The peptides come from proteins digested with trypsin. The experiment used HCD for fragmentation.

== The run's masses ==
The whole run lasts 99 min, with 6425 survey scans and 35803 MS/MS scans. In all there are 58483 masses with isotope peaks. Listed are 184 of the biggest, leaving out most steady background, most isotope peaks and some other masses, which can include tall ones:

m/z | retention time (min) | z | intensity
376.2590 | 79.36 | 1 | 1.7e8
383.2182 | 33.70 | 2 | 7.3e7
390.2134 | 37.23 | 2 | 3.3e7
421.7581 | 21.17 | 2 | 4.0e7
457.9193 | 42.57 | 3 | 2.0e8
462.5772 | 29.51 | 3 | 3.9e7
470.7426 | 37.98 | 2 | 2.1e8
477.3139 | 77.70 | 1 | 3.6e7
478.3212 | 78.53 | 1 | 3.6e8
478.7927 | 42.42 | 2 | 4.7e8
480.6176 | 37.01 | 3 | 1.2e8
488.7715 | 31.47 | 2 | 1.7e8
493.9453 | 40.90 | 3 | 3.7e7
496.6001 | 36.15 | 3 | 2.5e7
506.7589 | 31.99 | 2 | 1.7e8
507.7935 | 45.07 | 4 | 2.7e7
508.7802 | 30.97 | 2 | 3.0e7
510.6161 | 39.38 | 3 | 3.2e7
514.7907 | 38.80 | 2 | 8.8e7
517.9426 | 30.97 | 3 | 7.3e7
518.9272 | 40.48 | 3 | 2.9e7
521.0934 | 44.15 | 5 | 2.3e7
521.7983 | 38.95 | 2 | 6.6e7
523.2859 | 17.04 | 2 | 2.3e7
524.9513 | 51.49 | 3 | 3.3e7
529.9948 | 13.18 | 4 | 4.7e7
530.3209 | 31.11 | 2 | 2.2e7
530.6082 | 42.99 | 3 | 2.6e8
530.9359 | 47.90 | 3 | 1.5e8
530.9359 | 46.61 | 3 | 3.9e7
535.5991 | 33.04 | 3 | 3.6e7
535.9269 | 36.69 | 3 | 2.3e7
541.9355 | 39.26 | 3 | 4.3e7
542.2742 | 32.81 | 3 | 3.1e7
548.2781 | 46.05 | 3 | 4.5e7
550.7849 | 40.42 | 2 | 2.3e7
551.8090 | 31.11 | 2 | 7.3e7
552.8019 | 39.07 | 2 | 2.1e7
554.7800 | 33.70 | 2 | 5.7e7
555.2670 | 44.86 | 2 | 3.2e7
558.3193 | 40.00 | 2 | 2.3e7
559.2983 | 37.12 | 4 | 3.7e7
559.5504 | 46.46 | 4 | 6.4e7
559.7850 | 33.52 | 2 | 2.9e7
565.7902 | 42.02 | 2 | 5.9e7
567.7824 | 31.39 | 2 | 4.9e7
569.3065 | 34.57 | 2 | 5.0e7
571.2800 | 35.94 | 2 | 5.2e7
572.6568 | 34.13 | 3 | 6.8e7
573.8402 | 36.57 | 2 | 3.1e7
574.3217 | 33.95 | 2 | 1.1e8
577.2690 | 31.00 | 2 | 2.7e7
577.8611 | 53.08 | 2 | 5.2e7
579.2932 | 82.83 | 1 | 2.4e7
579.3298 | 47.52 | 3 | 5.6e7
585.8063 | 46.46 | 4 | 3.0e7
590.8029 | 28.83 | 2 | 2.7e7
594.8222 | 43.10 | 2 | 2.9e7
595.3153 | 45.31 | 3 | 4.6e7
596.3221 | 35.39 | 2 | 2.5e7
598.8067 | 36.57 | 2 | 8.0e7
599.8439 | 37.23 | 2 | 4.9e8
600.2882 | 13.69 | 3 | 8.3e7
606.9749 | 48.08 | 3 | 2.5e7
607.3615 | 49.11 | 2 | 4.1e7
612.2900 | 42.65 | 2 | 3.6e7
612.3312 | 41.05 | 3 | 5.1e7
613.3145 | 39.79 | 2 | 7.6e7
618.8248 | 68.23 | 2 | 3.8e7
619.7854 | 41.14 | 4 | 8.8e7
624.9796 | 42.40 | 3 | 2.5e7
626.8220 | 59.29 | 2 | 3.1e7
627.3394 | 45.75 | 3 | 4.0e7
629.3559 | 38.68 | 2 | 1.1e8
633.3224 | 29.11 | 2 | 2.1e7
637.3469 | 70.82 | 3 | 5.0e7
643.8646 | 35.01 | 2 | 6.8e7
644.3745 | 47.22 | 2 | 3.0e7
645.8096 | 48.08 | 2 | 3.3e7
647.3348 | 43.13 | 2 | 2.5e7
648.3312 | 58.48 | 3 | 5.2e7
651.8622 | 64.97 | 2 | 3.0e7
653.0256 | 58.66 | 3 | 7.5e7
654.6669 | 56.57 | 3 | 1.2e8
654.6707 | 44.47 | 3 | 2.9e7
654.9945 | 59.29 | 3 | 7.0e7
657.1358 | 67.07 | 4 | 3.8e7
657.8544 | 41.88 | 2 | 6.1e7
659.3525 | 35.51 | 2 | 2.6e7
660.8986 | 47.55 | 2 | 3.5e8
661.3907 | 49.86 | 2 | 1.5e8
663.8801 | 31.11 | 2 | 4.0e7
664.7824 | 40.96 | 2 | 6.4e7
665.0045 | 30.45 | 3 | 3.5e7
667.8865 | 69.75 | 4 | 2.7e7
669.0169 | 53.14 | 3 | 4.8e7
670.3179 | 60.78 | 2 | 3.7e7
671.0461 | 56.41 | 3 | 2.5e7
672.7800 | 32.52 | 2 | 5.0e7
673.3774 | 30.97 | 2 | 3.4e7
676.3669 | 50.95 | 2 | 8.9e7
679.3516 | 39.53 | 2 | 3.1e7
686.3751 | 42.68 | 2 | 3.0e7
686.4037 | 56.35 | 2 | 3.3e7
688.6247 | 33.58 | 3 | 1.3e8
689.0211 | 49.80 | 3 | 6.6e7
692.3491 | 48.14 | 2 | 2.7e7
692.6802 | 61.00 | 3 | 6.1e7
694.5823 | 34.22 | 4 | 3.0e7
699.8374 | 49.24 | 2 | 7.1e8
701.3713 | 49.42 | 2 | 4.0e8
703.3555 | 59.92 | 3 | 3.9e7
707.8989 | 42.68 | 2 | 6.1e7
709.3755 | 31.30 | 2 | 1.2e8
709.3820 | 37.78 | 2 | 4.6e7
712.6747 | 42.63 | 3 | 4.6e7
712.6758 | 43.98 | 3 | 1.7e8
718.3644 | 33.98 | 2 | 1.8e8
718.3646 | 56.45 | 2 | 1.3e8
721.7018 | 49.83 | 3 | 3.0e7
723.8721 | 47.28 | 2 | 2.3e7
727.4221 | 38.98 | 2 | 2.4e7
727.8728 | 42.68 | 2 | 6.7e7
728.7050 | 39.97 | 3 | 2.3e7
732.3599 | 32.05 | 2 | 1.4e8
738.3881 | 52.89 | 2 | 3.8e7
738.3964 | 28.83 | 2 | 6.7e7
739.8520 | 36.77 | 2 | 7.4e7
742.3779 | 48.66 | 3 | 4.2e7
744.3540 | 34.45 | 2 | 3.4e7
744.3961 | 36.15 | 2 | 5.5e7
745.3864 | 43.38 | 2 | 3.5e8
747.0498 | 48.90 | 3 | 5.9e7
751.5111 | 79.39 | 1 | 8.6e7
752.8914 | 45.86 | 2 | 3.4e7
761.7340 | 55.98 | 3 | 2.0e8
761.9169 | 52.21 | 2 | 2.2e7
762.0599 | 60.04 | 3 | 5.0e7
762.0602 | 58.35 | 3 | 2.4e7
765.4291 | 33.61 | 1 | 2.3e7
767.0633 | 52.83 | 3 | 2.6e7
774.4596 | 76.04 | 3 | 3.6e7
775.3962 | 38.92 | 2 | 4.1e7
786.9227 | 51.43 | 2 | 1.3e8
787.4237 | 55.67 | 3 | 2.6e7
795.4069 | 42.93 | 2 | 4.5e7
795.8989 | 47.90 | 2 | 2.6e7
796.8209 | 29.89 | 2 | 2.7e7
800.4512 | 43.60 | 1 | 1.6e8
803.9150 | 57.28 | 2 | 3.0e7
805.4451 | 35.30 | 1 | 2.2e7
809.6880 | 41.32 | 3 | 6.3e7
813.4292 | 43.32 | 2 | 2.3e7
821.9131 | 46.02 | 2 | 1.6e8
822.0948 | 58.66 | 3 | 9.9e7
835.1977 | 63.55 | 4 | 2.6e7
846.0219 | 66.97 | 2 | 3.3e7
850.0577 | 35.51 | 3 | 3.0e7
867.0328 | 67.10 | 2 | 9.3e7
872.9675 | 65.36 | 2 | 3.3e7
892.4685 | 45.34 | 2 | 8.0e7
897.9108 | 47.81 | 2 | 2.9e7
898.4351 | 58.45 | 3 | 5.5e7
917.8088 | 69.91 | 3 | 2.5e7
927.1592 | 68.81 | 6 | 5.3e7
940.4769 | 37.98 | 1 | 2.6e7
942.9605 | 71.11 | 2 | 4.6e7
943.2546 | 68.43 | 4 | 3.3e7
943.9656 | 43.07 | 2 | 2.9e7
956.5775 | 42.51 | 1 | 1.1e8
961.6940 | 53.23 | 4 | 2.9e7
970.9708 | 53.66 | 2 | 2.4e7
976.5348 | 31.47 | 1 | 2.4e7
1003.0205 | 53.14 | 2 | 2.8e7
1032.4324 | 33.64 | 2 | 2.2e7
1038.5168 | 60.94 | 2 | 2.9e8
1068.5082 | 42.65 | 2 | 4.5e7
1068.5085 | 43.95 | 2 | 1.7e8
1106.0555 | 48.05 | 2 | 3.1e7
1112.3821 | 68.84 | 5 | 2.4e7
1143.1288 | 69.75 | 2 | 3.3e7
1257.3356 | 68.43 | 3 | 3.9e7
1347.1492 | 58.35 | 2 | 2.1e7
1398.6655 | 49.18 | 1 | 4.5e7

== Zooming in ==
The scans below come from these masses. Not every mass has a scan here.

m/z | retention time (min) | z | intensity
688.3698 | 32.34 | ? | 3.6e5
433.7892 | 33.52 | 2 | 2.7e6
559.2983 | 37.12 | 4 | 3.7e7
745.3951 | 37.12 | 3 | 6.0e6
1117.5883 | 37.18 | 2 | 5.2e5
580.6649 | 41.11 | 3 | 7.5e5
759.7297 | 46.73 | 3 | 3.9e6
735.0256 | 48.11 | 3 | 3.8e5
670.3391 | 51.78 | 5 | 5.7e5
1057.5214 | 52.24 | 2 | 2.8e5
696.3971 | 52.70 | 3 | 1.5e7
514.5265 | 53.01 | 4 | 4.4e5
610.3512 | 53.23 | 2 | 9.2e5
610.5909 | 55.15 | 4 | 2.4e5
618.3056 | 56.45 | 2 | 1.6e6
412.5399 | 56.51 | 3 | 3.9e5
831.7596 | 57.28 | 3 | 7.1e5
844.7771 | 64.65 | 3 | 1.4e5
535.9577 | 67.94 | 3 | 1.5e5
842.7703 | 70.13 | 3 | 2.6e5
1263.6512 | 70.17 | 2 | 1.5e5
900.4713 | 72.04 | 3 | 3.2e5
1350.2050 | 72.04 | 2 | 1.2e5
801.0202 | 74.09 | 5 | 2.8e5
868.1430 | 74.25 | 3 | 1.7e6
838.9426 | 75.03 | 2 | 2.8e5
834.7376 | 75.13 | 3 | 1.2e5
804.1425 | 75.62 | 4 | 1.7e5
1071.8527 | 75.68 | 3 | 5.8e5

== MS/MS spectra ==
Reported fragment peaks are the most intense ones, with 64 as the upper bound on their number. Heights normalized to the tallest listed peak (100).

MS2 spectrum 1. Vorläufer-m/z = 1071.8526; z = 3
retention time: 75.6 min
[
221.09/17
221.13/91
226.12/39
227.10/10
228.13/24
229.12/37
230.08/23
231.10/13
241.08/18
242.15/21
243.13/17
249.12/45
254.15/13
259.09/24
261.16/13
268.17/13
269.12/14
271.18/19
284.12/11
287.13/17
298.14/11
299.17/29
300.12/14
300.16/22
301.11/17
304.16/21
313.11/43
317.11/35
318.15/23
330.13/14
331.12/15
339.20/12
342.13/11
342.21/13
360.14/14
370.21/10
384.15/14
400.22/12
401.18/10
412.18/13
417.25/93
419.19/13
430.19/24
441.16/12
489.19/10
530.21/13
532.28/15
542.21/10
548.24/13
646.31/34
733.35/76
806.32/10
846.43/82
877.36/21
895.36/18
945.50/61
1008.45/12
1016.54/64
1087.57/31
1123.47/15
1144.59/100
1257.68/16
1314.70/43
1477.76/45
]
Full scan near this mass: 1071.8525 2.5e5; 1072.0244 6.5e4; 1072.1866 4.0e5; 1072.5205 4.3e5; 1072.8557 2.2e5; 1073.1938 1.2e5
Interpreted peaks: y2 (304.16) | y3 (417.25) | y4 (532.28) | y5 (646.31) | y6 (733.35) | y7 (846.43) | y8 (945.50) | y9 (1016.54) | y10 (1087.57) | y11 (1144.59) | y12 (1257.68) | y13 (1314.70) | y14 (1477.76) | b2 (249.12) | b8 (895.36) | b9 (1008.45) | b10 (1123.47) | y2-17 (287.13) | y3-17 (400.22) | b3-18 (318.15) | b4-18 (419.19) | b5-18 (548.24) | b7-18 (806.32) | b8-18 (877.36) | a2 (221.13) | int. YG (221.09) | int. GLG (228.13) | int. ID (229.12) | int. ND (230.08) | int. TE (231.10) | int. EE-18 (241.08) | int. LGA (242.15) | int. EE (259.09) | int. LAN (299.17) | int. AID (300.16) | int. AND (301.11) | int. NDT-18 (313.11) | int. SND (317.11) | int. EEA (330.13) | int. NDT (331.12) | int. NDTV (430.19)
Candidates, best first:
  TFSTEEEAIDLANDTVYGLGAAVISNDLER - 99%

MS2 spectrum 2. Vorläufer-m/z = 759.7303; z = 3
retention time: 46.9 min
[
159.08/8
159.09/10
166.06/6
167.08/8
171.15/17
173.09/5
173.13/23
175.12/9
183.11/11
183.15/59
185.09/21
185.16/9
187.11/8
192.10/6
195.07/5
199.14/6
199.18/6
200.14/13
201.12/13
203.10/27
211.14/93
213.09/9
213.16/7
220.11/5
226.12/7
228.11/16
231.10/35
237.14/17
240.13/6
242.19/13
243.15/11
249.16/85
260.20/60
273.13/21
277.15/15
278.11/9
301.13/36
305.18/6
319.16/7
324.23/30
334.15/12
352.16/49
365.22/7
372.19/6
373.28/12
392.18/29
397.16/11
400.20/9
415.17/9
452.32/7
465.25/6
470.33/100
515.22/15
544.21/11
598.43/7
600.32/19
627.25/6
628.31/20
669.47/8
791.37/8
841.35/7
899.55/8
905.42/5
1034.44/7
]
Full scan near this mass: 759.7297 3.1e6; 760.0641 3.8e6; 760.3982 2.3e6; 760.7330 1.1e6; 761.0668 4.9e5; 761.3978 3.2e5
Interpreted peaks: none made
Candidates, best first: not identified

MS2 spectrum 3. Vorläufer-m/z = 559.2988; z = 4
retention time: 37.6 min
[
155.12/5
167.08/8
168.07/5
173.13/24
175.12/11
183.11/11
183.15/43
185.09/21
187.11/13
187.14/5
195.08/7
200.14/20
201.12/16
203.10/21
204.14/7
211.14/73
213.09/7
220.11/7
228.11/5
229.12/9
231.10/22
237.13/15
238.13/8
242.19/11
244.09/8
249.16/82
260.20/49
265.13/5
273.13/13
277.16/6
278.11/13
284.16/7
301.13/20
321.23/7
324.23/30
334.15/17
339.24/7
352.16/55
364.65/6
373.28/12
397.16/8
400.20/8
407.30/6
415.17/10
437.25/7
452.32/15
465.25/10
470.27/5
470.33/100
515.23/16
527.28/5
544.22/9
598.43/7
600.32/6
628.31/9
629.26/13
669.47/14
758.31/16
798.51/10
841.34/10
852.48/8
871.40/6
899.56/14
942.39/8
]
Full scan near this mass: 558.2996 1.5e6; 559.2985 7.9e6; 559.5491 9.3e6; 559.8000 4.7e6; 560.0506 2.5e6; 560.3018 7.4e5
Interpreted peaks: y2 (260.20) | y3 (373.28) | y3^2 (187.14) | y4 (470.33) | y5 (598.43) | y6 (669.47) | y7 (798.51) | y8 (899.56) | b2 (277.16) | b5 (628.31) | y2-18 (242.19) | y4-18 (452.32) | a2 (249.16) | a5 (600.32) | int. PLL (324.23) | int. KPL (339.24) | int. DVH (352.16) | int. VHY (400.20) | int. HYN (415.17) | int. IDVH (465.25) | int. DVHY (515.23) | int. HYNE (544.22)
Candidates, best first:
  YIDVHYNETTVTEAKPLLK - 99%

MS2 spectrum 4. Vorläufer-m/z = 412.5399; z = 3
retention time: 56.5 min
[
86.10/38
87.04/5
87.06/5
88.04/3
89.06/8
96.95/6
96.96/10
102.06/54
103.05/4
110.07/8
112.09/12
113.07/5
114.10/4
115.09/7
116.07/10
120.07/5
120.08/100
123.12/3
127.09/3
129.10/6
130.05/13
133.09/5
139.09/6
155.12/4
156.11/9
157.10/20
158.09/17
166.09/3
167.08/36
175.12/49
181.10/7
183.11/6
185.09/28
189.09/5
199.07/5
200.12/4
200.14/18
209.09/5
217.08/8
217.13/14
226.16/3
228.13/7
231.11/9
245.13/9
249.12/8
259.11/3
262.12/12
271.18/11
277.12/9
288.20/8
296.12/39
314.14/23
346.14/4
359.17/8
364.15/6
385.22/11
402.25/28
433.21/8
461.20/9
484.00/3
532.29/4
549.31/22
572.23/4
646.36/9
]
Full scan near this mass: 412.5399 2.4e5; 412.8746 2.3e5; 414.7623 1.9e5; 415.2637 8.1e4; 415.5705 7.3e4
Interpreted peaks: y1 (175.12) | y2 (288.20) | y3 (402.25) | y4 (549.31) | y5 (646.36) | b2 (185.09) | b3 (314.14) | b4 (461.20) | y1-17 (158.09) | y2-17 (271.18) | y3-17 (385.22) | y4-17 (532.29) | b2-18 (167.08) | b3-18 (296.12) | b5-18 (572.23) | a2 (157.10) | a4 (433.21) | int. SE-28 (189.09) | int. SE-18 (199.07) | int. NL-28 (200.14) | int. SE (217.08) | int. PF-28 (217.13) | int. NL (228.13) | int. PF (245.13) | int. EF-28 (249.12) | int. EF-18 (259.11) | int. FN (262.12) | int. EF (277.12) | int. SEF-18 (346.14) | int. PFN (359.17) | int. SEF (364.15) | imm(L/I) (86.10) | imm(N) (87.06) | imm(E) (102.06) | imm(R-17) (112.09) | imm(F) (120.08)
Candidates, best first:
  PSEFEPFNLR - 99%

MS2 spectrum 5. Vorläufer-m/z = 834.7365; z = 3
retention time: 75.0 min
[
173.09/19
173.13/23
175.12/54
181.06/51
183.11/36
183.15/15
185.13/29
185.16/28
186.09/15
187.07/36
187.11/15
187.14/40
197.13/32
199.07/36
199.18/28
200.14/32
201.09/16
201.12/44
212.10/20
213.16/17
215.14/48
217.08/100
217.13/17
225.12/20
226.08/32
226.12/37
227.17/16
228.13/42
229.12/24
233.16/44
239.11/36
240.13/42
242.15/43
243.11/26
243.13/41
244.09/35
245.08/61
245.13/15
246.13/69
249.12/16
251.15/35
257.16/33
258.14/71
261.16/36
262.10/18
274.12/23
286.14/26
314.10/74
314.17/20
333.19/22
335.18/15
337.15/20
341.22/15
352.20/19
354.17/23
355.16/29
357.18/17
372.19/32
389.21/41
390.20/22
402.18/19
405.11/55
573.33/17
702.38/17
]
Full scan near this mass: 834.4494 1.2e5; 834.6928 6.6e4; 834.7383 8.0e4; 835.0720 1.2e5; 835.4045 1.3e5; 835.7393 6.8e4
Interpreted peaks: y3 (389.21) | y5 (573.33) | y6 (702.38) | b2 (245.08) | b3 (405.11) | y2-18 (257.16) | y2-17 (258.14) | y3-17 (372.19) | a2 (217.08)
Candidates, best first:
  DEC[+57.0215]IQVIHTWEEFIEALNQK - 90%

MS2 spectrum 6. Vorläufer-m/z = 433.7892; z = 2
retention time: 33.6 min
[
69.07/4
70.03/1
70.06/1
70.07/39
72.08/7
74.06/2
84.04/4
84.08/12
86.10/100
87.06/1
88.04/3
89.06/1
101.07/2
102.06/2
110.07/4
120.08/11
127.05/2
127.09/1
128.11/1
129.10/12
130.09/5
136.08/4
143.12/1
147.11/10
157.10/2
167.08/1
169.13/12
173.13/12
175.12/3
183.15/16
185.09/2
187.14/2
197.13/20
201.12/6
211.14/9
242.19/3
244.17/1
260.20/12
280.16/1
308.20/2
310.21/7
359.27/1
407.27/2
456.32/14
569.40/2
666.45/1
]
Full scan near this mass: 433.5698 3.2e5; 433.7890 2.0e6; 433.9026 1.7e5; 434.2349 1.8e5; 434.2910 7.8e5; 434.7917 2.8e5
Interpreted peaks: y1 (147.11) | y2 (260.20) | y3 (359.27) | y4 (456.32) | y5 (569.40) | y6 (666.45) | b2 (201.12) | y1-18 (129.10) | y1-17 (130.09) | y2-18 (242.19) | b3-18 (280.16) | a2 (173.13) | int. SP-28 (157.10) | int. SP-18 (167.08) | int. PV-28 (169.13) | int. PL-28 (183.15) | int. SP (185.09) | int. PV (197.13) | int. PL (211.14) | int. PLP (308.20) | int. LPV (310.21) | int. PLPV (407.27) | imm(P) (70.07) | imm(V) (72.08) | imm(K-17) (84.08) | imm(L/I) (86.10)
Candidates, best first:
  ISPLPVLK - 45%
  ISPLPVIK - 45%

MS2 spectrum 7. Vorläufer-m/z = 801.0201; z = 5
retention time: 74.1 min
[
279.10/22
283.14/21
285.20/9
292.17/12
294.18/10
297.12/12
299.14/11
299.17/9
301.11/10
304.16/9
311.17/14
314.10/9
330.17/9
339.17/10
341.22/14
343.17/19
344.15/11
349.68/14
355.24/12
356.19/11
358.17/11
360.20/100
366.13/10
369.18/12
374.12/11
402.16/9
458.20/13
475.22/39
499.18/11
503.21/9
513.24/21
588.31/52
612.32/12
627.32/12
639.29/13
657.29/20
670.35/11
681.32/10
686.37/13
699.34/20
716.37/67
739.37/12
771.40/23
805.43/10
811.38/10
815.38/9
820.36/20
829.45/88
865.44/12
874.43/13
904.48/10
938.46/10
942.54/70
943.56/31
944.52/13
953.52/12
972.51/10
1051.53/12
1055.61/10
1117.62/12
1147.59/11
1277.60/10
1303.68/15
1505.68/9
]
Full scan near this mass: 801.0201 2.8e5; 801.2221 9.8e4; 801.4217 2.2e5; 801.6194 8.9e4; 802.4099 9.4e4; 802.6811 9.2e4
Interpreted peaks: y3 (360.20) | y4 (475.22) | y5 (588.31) | y6 (716.37) | y7 (829.45) | y8 (942.54) | y9 (1055.61) | b2 (279.10) | b3 (366.13) | y4-17 (458.20) | y6-17 (699.34) | y6-18^2 (349.68) | int. ANI (299.17) | int. DNA (301.11) | int. NIL (341.22) | int. LLQ (355.24) | int. LQN (356.19)
Candidates, best first:
  DYSQYYRTIEELQNKILTATVDNANILLQIDNAR selected as M+2 - 80%

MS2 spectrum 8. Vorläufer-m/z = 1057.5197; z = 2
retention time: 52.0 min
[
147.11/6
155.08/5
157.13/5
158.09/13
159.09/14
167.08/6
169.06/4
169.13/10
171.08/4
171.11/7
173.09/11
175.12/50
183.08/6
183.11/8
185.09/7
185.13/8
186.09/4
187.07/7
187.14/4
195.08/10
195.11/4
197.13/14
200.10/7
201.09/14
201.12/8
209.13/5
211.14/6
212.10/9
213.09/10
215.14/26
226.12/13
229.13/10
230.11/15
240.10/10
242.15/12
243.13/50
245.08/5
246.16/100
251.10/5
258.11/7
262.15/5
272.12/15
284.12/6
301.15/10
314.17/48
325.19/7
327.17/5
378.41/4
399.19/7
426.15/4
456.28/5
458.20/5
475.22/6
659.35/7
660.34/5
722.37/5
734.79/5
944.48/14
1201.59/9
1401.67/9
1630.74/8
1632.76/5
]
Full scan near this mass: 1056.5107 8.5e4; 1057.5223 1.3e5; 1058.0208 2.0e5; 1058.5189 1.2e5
Interpreted peaks: y1 (175.12) | y2 (246.16) | y4 (475.22) | y6 (659.35) | y9 (944.48) | y11 (1201.59) | y13 (1401.67) | b2 (243.13) | b3 (314.17) | y1-17 (158.09) | y2-17 (229.13) | y4-17 (458.20) | a2 (215.14) | int. AL-28 (157.13) | int. AV (171.11) | int. EA-28 (173.09) | int. EA-18 (183.08) | int. VT-18 (183.11) | int. AL (185.13) | int. Q[+0.9840]G (187.07) | int. QA (200.10) | int. EA (201.09) | int. VT (201.12) | int. TQ-18 (212.10) | int. TQ (230.11) | int. EQ-18 (240.10) | int. AAV (242.15) | int. EQ (258.11) | int. EAA (272.12) | int. TQA (301.15)
Candidates, best first:
  LEAAVTQAEQQ[+0.9840]GEVALNDAR - 55%
  LEAAVTQAEQ[+0.9840]QGEVALNDAR - 45%

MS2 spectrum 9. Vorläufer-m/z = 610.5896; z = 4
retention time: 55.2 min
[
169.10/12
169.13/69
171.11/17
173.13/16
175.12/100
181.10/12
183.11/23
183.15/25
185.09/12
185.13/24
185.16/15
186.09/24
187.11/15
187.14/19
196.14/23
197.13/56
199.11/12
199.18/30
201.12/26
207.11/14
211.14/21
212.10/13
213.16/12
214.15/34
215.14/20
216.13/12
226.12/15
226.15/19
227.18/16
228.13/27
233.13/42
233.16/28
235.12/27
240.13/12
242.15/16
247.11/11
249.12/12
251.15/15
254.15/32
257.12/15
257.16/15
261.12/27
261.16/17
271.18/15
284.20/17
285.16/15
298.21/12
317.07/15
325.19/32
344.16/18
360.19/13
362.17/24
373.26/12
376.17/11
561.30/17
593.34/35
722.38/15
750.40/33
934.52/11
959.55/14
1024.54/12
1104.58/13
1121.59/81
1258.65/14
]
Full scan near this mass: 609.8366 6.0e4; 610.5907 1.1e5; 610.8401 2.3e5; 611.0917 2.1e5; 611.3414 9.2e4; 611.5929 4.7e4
Interpreted peaks: y1 (175.12) | y5 (593.34) | y6 (722.38) | y9 (1024.54) | y10 (1121.59) | y10^2 (561.30) | y11 (1258.65) | b3 (254.15) | a3 (226.15) | int. PVQ (325.19) | int. PYT-18 (344.16) | int. PYT (362.17)
Candidates, best first:
  VGPVQLPYTLLHPSSKEGLTFR - 90%

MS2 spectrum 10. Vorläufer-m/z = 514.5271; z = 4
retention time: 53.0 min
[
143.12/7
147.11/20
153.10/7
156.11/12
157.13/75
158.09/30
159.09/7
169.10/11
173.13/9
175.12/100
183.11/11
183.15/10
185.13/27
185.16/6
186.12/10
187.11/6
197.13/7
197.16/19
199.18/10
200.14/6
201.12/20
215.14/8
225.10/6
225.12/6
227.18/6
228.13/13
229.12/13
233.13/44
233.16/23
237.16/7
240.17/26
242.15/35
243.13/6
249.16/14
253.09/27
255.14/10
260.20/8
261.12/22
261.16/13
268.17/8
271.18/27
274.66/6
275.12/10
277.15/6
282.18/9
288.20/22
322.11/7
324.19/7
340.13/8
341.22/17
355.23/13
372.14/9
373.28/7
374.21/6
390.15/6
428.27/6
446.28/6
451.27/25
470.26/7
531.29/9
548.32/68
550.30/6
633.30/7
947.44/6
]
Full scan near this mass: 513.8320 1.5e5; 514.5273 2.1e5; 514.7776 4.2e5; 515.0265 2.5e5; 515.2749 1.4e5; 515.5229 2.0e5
Interpreted peaks: y1 (175.12) | y2 (288.20) | y3 (451.27) | y4 (548.32) | y4^2 (274.66) | b1 (186.12) | b3 (446.28) | b8^2 (531.29) | y1-17 (158.09) | y2-17 (271.18) | b2-17 (282.18) | b3-18 (428.27) | int. HDS-18 (322.11) | int. HDS (340.13) | int. PYL (374.21) | int. DHH (390.15)
Candidates, best first:
  [+57.0215]-KLFLLDHHDSIMPYLR - 30%
  K[+57.0215]LFLLDHHDSIMPYLR - 5%

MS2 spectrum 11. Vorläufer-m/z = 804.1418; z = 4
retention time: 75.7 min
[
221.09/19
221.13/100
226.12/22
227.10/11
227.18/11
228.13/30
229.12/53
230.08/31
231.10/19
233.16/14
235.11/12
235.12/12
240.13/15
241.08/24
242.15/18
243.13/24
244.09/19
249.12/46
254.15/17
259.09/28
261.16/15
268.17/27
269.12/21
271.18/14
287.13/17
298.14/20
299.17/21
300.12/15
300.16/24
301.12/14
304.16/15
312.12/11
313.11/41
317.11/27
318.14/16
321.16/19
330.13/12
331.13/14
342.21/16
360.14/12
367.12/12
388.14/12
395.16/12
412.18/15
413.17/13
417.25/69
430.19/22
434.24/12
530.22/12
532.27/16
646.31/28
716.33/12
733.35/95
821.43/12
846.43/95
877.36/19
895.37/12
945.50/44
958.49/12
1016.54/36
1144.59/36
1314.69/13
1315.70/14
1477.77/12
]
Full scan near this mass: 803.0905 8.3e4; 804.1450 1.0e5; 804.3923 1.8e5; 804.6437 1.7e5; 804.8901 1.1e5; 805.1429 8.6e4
The same neutral mass as scan 1, in a different charge state and at about the same time. The peaks in common include scan 1's y5, y6, y7, y8, y9, y11, y13 and y14.
Interpreted peaks: y2 (304.16) | y3 (417.25) | y4 (532.27) | y5 (646.31) | y6 (733.35) | y7 (846.43) | y8 (945.50) | y9 (1016.54) | y11 (1144.59) | y13 (1314.69) | y14 (1477.77) | b2 (249.12) | b8 (895.37) | y2-17 (287.13) | y6-17 (716.33) | b3-18 (318.14) | b8-18 (877.36) | a2 (221.13) | int. YG (221.09) | int. GLG (228.13) | int. ID (229.12) | int. ND (230.08) | int. TE (231.10) | int. FS (235.11) | int. EE-18 (241.08) | int. LGA (242.15) | int. LE (243.13) | int. EE (259.09) | int. LAN (299.17) | int. AID (300.16) | int. AND (301.12) | int. EEA-18 (312.12) | int. NDT-18 (313.11) | int. SND (317.11) | int. EEA (330.13) | int. NDT (331.13) | int. EEE (388.14) | int. NDTV (430.19) | y13 isotope (1315.70)
Candidates, best first:
  TFSTEEEAIDLANDTVYGLGAAVISNDLER - 90%

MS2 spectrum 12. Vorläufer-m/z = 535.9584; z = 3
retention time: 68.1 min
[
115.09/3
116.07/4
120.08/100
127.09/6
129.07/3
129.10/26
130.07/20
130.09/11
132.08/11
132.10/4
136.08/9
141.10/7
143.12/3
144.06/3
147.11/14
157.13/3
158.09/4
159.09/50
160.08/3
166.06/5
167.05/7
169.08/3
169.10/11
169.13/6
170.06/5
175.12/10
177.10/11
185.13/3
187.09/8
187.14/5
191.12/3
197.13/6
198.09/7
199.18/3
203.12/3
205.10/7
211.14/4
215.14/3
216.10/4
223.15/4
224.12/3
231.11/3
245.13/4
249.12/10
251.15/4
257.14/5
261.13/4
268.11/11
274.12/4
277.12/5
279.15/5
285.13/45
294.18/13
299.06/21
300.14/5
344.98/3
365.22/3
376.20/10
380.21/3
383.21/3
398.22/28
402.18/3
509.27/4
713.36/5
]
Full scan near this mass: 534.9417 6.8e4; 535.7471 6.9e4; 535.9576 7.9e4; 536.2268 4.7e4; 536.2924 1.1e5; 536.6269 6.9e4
Interpreted peaks: y1 (147.11) | y2 (294.18) | y3 (365.22) | y5 (509.27) | y7 (713.36) | b2 (285.13) | b3 (398.22) | y1-18 (129.10) | y1-17 (130.09) | b3-18 (380.21) | a2 (257.14) | int. PV-28 (169.13) | int. GF-28 (177.10) | int. PV (197.13) | int. GSA-18 (198.09) | int. GF (205.10) | int. LP (211.14) | int. GSA (216.10) | int. HL-28 (223.15) | int. HL (251.15) | int. PVW (383.21) | imm(F) (120.08) | imm(W) (159.09)
Candidates, best first:
  FHLPVWLGFGSAFK - 99%

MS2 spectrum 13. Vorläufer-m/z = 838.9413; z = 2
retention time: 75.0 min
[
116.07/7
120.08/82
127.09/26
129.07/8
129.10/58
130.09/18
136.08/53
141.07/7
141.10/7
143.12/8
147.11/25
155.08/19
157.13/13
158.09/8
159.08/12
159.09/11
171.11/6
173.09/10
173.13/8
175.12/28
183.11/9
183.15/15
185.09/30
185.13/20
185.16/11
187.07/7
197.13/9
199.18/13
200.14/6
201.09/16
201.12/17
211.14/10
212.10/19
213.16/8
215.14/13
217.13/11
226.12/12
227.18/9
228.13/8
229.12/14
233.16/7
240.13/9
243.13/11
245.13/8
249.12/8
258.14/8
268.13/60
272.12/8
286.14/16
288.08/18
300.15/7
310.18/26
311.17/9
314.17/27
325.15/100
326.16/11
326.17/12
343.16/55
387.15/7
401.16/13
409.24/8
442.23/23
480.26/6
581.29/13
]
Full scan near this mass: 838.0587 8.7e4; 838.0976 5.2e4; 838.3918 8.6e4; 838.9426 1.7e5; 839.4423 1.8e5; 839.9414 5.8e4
Interpreted peaks: y1 (147.11) | y2 (310.18) | y3 (409.24) | y5 (581.29) | b2 (185.09) | b3 (286.14) | b4 (343.16) | b5 (442.23) | y1-18 (129.10) | y1-17 (130.09) | b3-18 (268.13) | b4-18 (325.15) | a3 (258.14) | int. GDV (272.12) | int. DGD (288.08) | int. LAE (314.17) | int. DGDV (387.15) | int. IDGD (401.16) | imm(Y) (136.08)
Candidates, best first:
  [+42.0106]-AATGVLAEIIDGDVYK - 99%

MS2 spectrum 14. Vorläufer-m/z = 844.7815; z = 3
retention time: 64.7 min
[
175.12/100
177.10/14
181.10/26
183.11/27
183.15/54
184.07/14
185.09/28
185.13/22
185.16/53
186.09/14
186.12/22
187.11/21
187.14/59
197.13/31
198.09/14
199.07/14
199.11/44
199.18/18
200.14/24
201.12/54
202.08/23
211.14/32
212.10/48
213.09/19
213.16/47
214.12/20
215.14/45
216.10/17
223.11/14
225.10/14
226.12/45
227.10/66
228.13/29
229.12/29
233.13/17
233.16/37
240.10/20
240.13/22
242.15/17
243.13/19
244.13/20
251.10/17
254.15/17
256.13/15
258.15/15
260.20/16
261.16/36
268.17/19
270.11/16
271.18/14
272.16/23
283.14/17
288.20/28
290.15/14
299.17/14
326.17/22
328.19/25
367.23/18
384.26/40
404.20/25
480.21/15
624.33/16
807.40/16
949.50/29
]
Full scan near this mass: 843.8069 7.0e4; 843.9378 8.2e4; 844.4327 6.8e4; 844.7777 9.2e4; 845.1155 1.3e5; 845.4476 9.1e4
Interpreted peaks: y2 (260.20) | y5 (624.33) | y8 (949.50) | b2 (213.16) | b3 (384.26) | b3-17 (367.23) | a2 (185.16)
Candidates, best first:
  IVK[+43.0058]LVDDVGSVVNSDPEVNSYLK - 35%

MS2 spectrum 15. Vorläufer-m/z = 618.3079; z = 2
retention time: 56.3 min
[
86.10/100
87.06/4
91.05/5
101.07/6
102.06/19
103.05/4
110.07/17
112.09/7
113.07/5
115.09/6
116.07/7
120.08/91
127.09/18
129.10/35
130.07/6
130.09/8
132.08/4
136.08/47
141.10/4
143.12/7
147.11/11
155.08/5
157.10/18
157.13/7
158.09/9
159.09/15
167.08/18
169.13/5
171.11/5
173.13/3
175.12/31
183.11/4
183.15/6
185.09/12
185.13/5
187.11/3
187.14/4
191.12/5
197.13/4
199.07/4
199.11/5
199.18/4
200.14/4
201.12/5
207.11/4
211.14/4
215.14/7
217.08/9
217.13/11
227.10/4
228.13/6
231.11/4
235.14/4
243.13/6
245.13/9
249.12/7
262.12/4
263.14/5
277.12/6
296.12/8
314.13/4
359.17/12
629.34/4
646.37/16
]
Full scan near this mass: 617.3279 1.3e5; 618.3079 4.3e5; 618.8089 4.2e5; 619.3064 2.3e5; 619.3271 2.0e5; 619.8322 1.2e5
Interpreted peaks: y1 (175.12) | y5 (646.37) | b2 (185.09) | b3 (314.13) | y1-17 (158.09) | y5-17 (629.34) | b2-18 (167.08) | b3-18 (296.12) | a2 (157.10) | int. SE-18 (199.07) | int. EP-28 (199.11) | int. NL-28 (200.14) | int. SE (217.08) | int. PF-28 (217.13) | int. EP (227.10) | int. NL (228.13) | int. PF (245.13) | int. EF-28 (249.12) | int. FN (262.12) | int. EF (277.12) | int. PFN (359.17) | imm(L/I) (86.10) | imm(N) (87.06) | imm(E) (102.06) | imm(R-17) (112.09) | imm(F) (120.08)
Candidates, best first:
  PSEFEPFNLR - 35%

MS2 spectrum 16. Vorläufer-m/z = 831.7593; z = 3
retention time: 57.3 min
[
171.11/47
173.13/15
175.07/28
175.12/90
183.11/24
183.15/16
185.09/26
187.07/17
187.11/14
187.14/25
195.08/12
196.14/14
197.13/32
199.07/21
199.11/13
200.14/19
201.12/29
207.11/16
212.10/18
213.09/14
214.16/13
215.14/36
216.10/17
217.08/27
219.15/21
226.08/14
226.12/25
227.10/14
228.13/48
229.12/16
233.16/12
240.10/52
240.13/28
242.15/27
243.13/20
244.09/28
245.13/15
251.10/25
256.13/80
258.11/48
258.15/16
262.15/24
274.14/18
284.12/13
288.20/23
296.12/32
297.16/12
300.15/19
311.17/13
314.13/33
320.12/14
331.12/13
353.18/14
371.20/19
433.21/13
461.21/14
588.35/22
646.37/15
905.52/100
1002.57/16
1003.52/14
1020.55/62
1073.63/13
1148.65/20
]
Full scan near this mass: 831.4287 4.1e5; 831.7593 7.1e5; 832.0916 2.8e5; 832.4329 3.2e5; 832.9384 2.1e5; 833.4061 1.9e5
Interpreted peaks: y1 (175.12) | y2 (262.15) | y5 (588.35) | y8 (905.52) | y9 (1020.55) | y10 (1148.65) | b2 (175.07) | b3 (274.14) | y2-17 (245.13) | y9-17 (1003.52) | b3-18 (256.13) | int. VAG (228.13) | int. SVA-18 (240.13) | int. AGL (242.15) | int. SVA (258.15) | int. GLE (300.15) | int. N[+0.9840]GF (320.12) | int. SEN (331.12) | int. N[+0.9840]GFI (433.21)
Candidates, best first:
  SSVAGLEQISENEKN[+0.9840]GFINLVSR selected as M+1 - 65%

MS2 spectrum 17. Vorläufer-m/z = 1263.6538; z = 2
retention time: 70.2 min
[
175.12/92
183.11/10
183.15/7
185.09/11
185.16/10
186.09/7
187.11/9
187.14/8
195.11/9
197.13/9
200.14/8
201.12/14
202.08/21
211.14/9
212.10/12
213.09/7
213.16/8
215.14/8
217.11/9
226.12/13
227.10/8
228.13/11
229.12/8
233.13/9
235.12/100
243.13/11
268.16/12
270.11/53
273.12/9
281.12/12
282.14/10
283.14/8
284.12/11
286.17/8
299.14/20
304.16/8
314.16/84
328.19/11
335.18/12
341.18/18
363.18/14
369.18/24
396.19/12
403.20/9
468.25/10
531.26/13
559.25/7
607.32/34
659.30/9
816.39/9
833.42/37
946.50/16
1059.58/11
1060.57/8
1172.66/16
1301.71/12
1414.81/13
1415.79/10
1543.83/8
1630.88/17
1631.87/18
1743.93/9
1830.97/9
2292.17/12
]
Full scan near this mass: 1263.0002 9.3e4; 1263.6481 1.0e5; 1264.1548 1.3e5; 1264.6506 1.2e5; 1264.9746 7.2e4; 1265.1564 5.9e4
Interpreted peaks: y1 (175.12) | y5 (607.32) | y7 (833.42) | y8 (946.50) | y9 (1059.58) | y10 (1172.66) | y11 (1301.71) | y12 (1414.81) | y13 (1543.83) | y14 (1630.88) | y15 (1743.93) | y16 (1830.97) | y20 (2292.17) | b2 (235.12) | y2-17 (273.12) | y7-17 (816.39) | b2-18 (217.11) | b3-18 (314.16) | int. SL-18 (183.11) | int. LP-28 (183.15) | int. PS (185.09) | int. PP (195.11) | int. SL (201.12) | int. SN (202.08) | int. LP (211.14) | int. EL-28 (215.14) | int. PE (227.10) | int. LD (229.12) | int. EL (243.13) | int. PSN-18 (281.12) | int. PPS (282.14) | int. PEG (284.12) | int. PSN (299.14) | int. PPSN (396.19) | int. PPSNY (559.25) | int. PEGFLD (659.30) | y14 isotope (1631.87)
Candidates, best first:
  HPPSNYSLSELELLLPEGFLDR - 99%

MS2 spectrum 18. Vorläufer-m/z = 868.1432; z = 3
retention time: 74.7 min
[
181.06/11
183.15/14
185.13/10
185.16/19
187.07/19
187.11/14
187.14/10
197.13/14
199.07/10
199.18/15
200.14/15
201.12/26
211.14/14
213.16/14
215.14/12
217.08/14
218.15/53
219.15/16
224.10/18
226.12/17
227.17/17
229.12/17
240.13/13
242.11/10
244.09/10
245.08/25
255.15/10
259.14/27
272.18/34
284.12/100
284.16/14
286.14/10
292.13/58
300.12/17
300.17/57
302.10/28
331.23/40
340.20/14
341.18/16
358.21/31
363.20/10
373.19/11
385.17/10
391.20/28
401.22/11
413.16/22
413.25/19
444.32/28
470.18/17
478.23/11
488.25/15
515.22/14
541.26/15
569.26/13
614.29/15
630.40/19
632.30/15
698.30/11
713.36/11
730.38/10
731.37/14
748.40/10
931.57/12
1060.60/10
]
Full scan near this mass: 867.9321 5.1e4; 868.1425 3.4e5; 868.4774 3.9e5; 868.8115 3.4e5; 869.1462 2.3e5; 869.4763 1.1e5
Interpreted peaks: y2 (218.15) | y3 (331.23) | y4 (444.32) | y5 (630.40) | y8 (931.57) | y9 (1060.60) | b3 (292.13) | b4 (391.20) | b5 (478.23) | b7 (748.40) | y2-18 (200.14) | y2-17 (201.12) | b4-18 (373.19) | b6-17 (632.30) | b7-18 (730.38) | b7-17 (731.37) | a4 (363.20) | int. PAD (284.12) | int. EGV (286.14) | int. DEG (302.10) | int. VSK[+43.0058]-18 (340.20) | int. VSK[+43.0058] (358.21) | int. TIW (401.22) | int. PADEG (470.18) | int. STIW (488.25) | int. PADEGV (569.26)
Candidates, best first:
  SGFVSK[+43.0058]VILPADEGVESTIWLLAK - 40%

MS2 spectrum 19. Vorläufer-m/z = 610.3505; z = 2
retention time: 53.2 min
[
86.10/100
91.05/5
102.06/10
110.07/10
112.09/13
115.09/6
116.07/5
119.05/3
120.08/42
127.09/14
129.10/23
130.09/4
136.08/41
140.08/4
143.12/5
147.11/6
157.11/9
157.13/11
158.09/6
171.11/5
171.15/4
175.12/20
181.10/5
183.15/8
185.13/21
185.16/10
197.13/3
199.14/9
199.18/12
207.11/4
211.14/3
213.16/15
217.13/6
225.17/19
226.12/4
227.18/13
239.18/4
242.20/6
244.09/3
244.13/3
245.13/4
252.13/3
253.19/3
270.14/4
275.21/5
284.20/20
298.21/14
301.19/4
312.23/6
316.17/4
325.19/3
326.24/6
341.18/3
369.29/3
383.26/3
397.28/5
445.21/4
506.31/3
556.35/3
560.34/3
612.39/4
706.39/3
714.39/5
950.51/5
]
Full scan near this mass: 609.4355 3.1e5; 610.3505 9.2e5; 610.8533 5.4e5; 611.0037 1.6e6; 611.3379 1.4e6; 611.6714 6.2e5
Interpreted peaks: y1 (175.12) | y4 (506.31) | y6 (706.39) | y8 (950.51) | b6 (714.39) | y1-18 (157.11) | y1-17 (158.09) | a2 (242.20) | int. PFA (316.17) | int. PFAE (445.21) | imm(L/I) (86.10) | imm(E) (102.06) | imm(R-17) (112.09) | imm(F) (120.08)
Candidates, best first:
  RIPFAELFAR - 90%

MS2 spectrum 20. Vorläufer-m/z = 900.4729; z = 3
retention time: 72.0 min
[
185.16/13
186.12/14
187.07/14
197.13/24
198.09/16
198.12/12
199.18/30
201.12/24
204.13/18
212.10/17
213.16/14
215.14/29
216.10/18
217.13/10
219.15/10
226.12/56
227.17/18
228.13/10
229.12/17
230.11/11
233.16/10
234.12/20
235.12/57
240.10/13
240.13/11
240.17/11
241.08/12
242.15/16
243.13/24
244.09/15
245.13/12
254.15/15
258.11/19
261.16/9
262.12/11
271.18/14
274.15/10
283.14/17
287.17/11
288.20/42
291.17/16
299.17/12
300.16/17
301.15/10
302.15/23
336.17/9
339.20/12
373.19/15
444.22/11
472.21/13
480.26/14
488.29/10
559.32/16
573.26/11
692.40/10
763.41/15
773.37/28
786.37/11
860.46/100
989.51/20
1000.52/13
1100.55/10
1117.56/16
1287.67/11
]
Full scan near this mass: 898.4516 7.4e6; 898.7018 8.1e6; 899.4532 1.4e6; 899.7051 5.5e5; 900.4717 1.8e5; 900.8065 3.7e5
Interpreted peaks: y2 (288.20) | y4 (488.29) | y5 (559.32) | y7 (763.41) | y8 (860.46) | y9 (989.51) | y10 (1117.56) | y12 (1287.67) | b3 (216.10) | b8 (573.26) | b10 (786.37) | b12 (1000.52) | y2-17 (271.18) | y10-17 (1100.55) | b3-18 (198.09) | int. SNV-18 (283.14) | int. GLQ (299.17) | int. IEG (300.16) | int. SNV (301.15) | int. PGF (302.15) | int. PGFA (373.19) | int. PGFAA (444.22)
Candidates, best first:
  ASGVGGGSNVLTGLIEGLQEPGFAAELR - 90%

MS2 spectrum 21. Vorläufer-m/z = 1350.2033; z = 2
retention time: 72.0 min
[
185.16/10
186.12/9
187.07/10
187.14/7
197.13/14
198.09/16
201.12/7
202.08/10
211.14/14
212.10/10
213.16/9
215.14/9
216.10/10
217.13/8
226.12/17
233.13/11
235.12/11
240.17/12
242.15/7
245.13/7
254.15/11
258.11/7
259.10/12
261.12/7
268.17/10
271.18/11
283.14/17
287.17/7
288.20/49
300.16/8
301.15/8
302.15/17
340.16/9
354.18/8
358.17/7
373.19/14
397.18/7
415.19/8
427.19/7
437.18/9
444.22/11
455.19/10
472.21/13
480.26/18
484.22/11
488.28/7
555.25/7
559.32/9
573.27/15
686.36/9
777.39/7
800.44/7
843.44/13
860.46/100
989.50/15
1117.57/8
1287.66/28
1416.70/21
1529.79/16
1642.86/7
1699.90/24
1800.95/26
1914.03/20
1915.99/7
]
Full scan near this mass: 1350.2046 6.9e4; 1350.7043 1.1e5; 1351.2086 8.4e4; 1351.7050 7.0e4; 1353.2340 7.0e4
Same neutral mass as scan 20, at another charge and at about the same time. The peaks in common include scan 20's b8, y2, y4, y5, y8, y9, y10 and y12.
Interpreted peaks: y2 (288.20) | y4 (488.28) | y5 (559.32) | y8 (860.46) | y9 (989.50) | y10 (1117.57) | y12 (1287.66) | y13 (1416.70) | y14 (1529.79) | y15 (1642.86) | y16 (1699.90) | y17 (1800.95) | y18 (1914.03) | b3 (216.10) | b8 (573.27) | y2-17 (271.18) | y8-17 (843.44) | b3-18 (198.09) | b5-18 (354.18) | b8-18 (555.25) | int. VL-28 (185.16) | int. EG (187.07) | int. LT-28 (187.14) | int. LT-18 (197.13) | int. SN (202.08) | int. VL (213.16) | int. LT (215.14) | int. LQ (242.15) | int. QE (258.11) | int. GSN (259.10) | int. IEG (300.16) | int. PGF (302.15) | int. GSNV (358.17) | int. PGFA (373.19) | int. PGFAA (444.22)
Candidates, best first:
  ASGVGGGSNVLTGLIEGLQEPGFAAELR - 99%

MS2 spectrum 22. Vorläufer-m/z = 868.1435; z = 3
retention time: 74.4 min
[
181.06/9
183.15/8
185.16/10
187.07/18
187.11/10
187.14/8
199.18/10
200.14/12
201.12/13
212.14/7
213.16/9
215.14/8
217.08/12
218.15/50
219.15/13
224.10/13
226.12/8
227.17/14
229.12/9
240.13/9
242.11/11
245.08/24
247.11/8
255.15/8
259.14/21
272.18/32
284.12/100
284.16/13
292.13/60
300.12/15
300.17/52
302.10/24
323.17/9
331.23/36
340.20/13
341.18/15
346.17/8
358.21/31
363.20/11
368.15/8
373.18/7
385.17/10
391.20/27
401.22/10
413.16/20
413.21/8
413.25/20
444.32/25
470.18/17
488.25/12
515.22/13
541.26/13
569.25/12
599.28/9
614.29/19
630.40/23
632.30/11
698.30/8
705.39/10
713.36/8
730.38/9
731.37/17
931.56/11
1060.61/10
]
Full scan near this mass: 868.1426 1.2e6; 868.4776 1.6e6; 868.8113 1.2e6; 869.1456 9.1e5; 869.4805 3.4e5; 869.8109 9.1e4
Interpreted peaks: y2 (218.15) | y3 (331.23) | y4 (444.32) | y5 (630.40) | y8 (931.56) | y9 (1060.61) | b3 (292.13) | b4 (391.20) | y2-18 (200.14) | y2-17 (201.12) | b6-17 (632.30) | b7-18 (730.38) | b7-17 (731.37) | a4 (363.20) | int. PAD (284.12) | int. DEG (302.10) | int. VSK[+43.0058]-18 (340.20) | int. VSK[+43.0058] (358.21) | int. TIW (401.22) | int. STIW (488.25) | int. PADEGV (569.25)
Candidates, best first:
  SGFVSK[+43.0058]VILPADEGVESTIWLLAK - 40%

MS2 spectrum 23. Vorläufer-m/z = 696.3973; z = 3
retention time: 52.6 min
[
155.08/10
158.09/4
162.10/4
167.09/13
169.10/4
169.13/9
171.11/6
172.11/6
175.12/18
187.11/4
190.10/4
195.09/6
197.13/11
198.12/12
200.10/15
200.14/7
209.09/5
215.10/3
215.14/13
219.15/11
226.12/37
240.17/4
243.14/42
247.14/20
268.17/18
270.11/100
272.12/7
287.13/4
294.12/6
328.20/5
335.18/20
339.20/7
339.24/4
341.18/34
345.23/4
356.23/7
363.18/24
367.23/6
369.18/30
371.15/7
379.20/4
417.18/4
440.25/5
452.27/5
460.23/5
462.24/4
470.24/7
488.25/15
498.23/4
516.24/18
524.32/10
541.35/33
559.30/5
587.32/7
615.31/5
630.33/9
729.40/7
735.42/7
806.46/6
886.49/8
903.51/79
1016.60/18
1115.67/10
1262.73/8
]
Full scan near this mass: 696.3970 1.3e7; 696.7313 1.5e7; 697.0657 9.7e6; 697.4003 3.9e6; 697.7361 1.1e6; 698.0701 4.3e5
Interpreted peaks: y1 (175.12) | y3 (345.23) | y5 (541.35) | y7 (735.42) | y8 (806.46) | y9 (903.51) | y9^2 (452.27) | y10 (1016.60) | y11 (1115.67) | y12 (1262.73) | b2 (243.14) | b3 (356.23) | y1-17 (158.09) | y3-17 (328.20) | y5-17 (524.32) | y9-17 (886.49) | b2-17 (226.12) | b3-17 (339.20) | b4-17 (440.25) | int. PVA (268.17) | int. PGD (270.11) | int. GDV (272.12) | int. PAGH (363.18) | int. PVAV (367.23) | int. PGDV (369.18) | int. TPGD (371.15) | int. PAGHP (460.23) | int. PGDVF (516.24) | int. PAGHPV (559.30) | int. PGDVFV (615.31)
Candidates, best first:
  AK[+43.0058]LTPGDVFVIPAGHPVAVR - 75%
  [+43.0058]-AKLTPGDVFVIPAGHPVAVR - 10%

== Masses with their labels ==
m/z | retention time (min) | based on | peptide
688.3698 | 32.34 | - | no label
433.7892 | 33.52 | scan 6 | ISPLPVLK (I or L uncertain)
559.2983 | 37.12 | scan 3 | YIDVHYNETTVTEAKPLLK
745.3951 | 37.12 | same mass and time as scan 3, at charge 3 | YIDVHYNETTVTEAKPLLK
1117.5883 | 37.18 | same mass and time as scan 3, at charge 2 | YIDVHYNETTVTEAKPLLK
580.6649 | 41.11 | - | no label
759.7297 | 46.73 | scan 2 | no label
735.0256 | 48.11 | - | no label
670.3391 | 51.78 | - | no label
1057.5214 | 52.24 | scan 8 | LEAAVTQAEQQ[+0.9840]GEVALNDAR (site uncertain)
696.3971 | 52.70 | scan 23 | AK[+43.0058]LTPGDVFVIPAGHPVAVR (site uncertain)
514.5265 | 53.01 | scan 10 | [+57.0215]-KLFLLDHHDSIMPYLR (only a guess)
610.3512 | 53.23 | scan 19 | RIPFAELFAR
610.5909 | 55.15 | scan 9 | VGPVQLPYTLLHPSSKEGLTFR
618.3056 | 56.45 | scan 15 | PSEFEPFNLR (only a guess)
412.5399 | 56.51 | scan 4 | PSEFEPFNLR
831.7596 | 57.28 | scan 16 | SSVAGLEQISENEKN[+0.9840]GFINLVSR selected as M+1 (uncertain)
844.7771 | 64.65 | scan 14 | IVK[+43.0058]LVDDVGSVVNSDPEVNSYLK (only a guess)
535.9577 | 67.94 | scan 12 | FHLPVWLGFGSAFK
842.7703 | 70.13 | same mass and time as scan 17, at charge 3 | HPPSNYSLSELELLLPEGFLDR
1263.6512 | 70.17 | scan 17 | HPPSNYSLSELELLLPEGFLDR
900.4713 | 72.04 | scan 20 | ASGVGGGSNVLTGLIEGLQEPGFAAELR
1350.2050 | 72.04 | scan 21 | ASGVGGGSNVLTGLIEGLQEPGFAAELR
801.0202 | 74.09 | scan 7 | DYSQYYRTIEELQNKILTATVDNANILLQIDNAR selected as M+2 (uncertain)
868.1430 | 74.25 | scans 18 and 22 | SGFVSK[+43.0058]VILPADEGVESTIWLLAK (only a guess)
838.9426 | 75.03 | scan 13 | [+42.0106]-AATGVLAEIIDGDVYK
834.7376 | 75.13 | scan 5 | DEC[+57.0215]IQVIHTWEEFIEALNQK
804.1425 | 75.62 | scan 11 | TFSTEEEAIDLANDTVYGLGAAVISNDLER
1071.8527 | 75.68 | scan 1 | TFSTEEEAIDLANDTVYGLGAAVISNDLER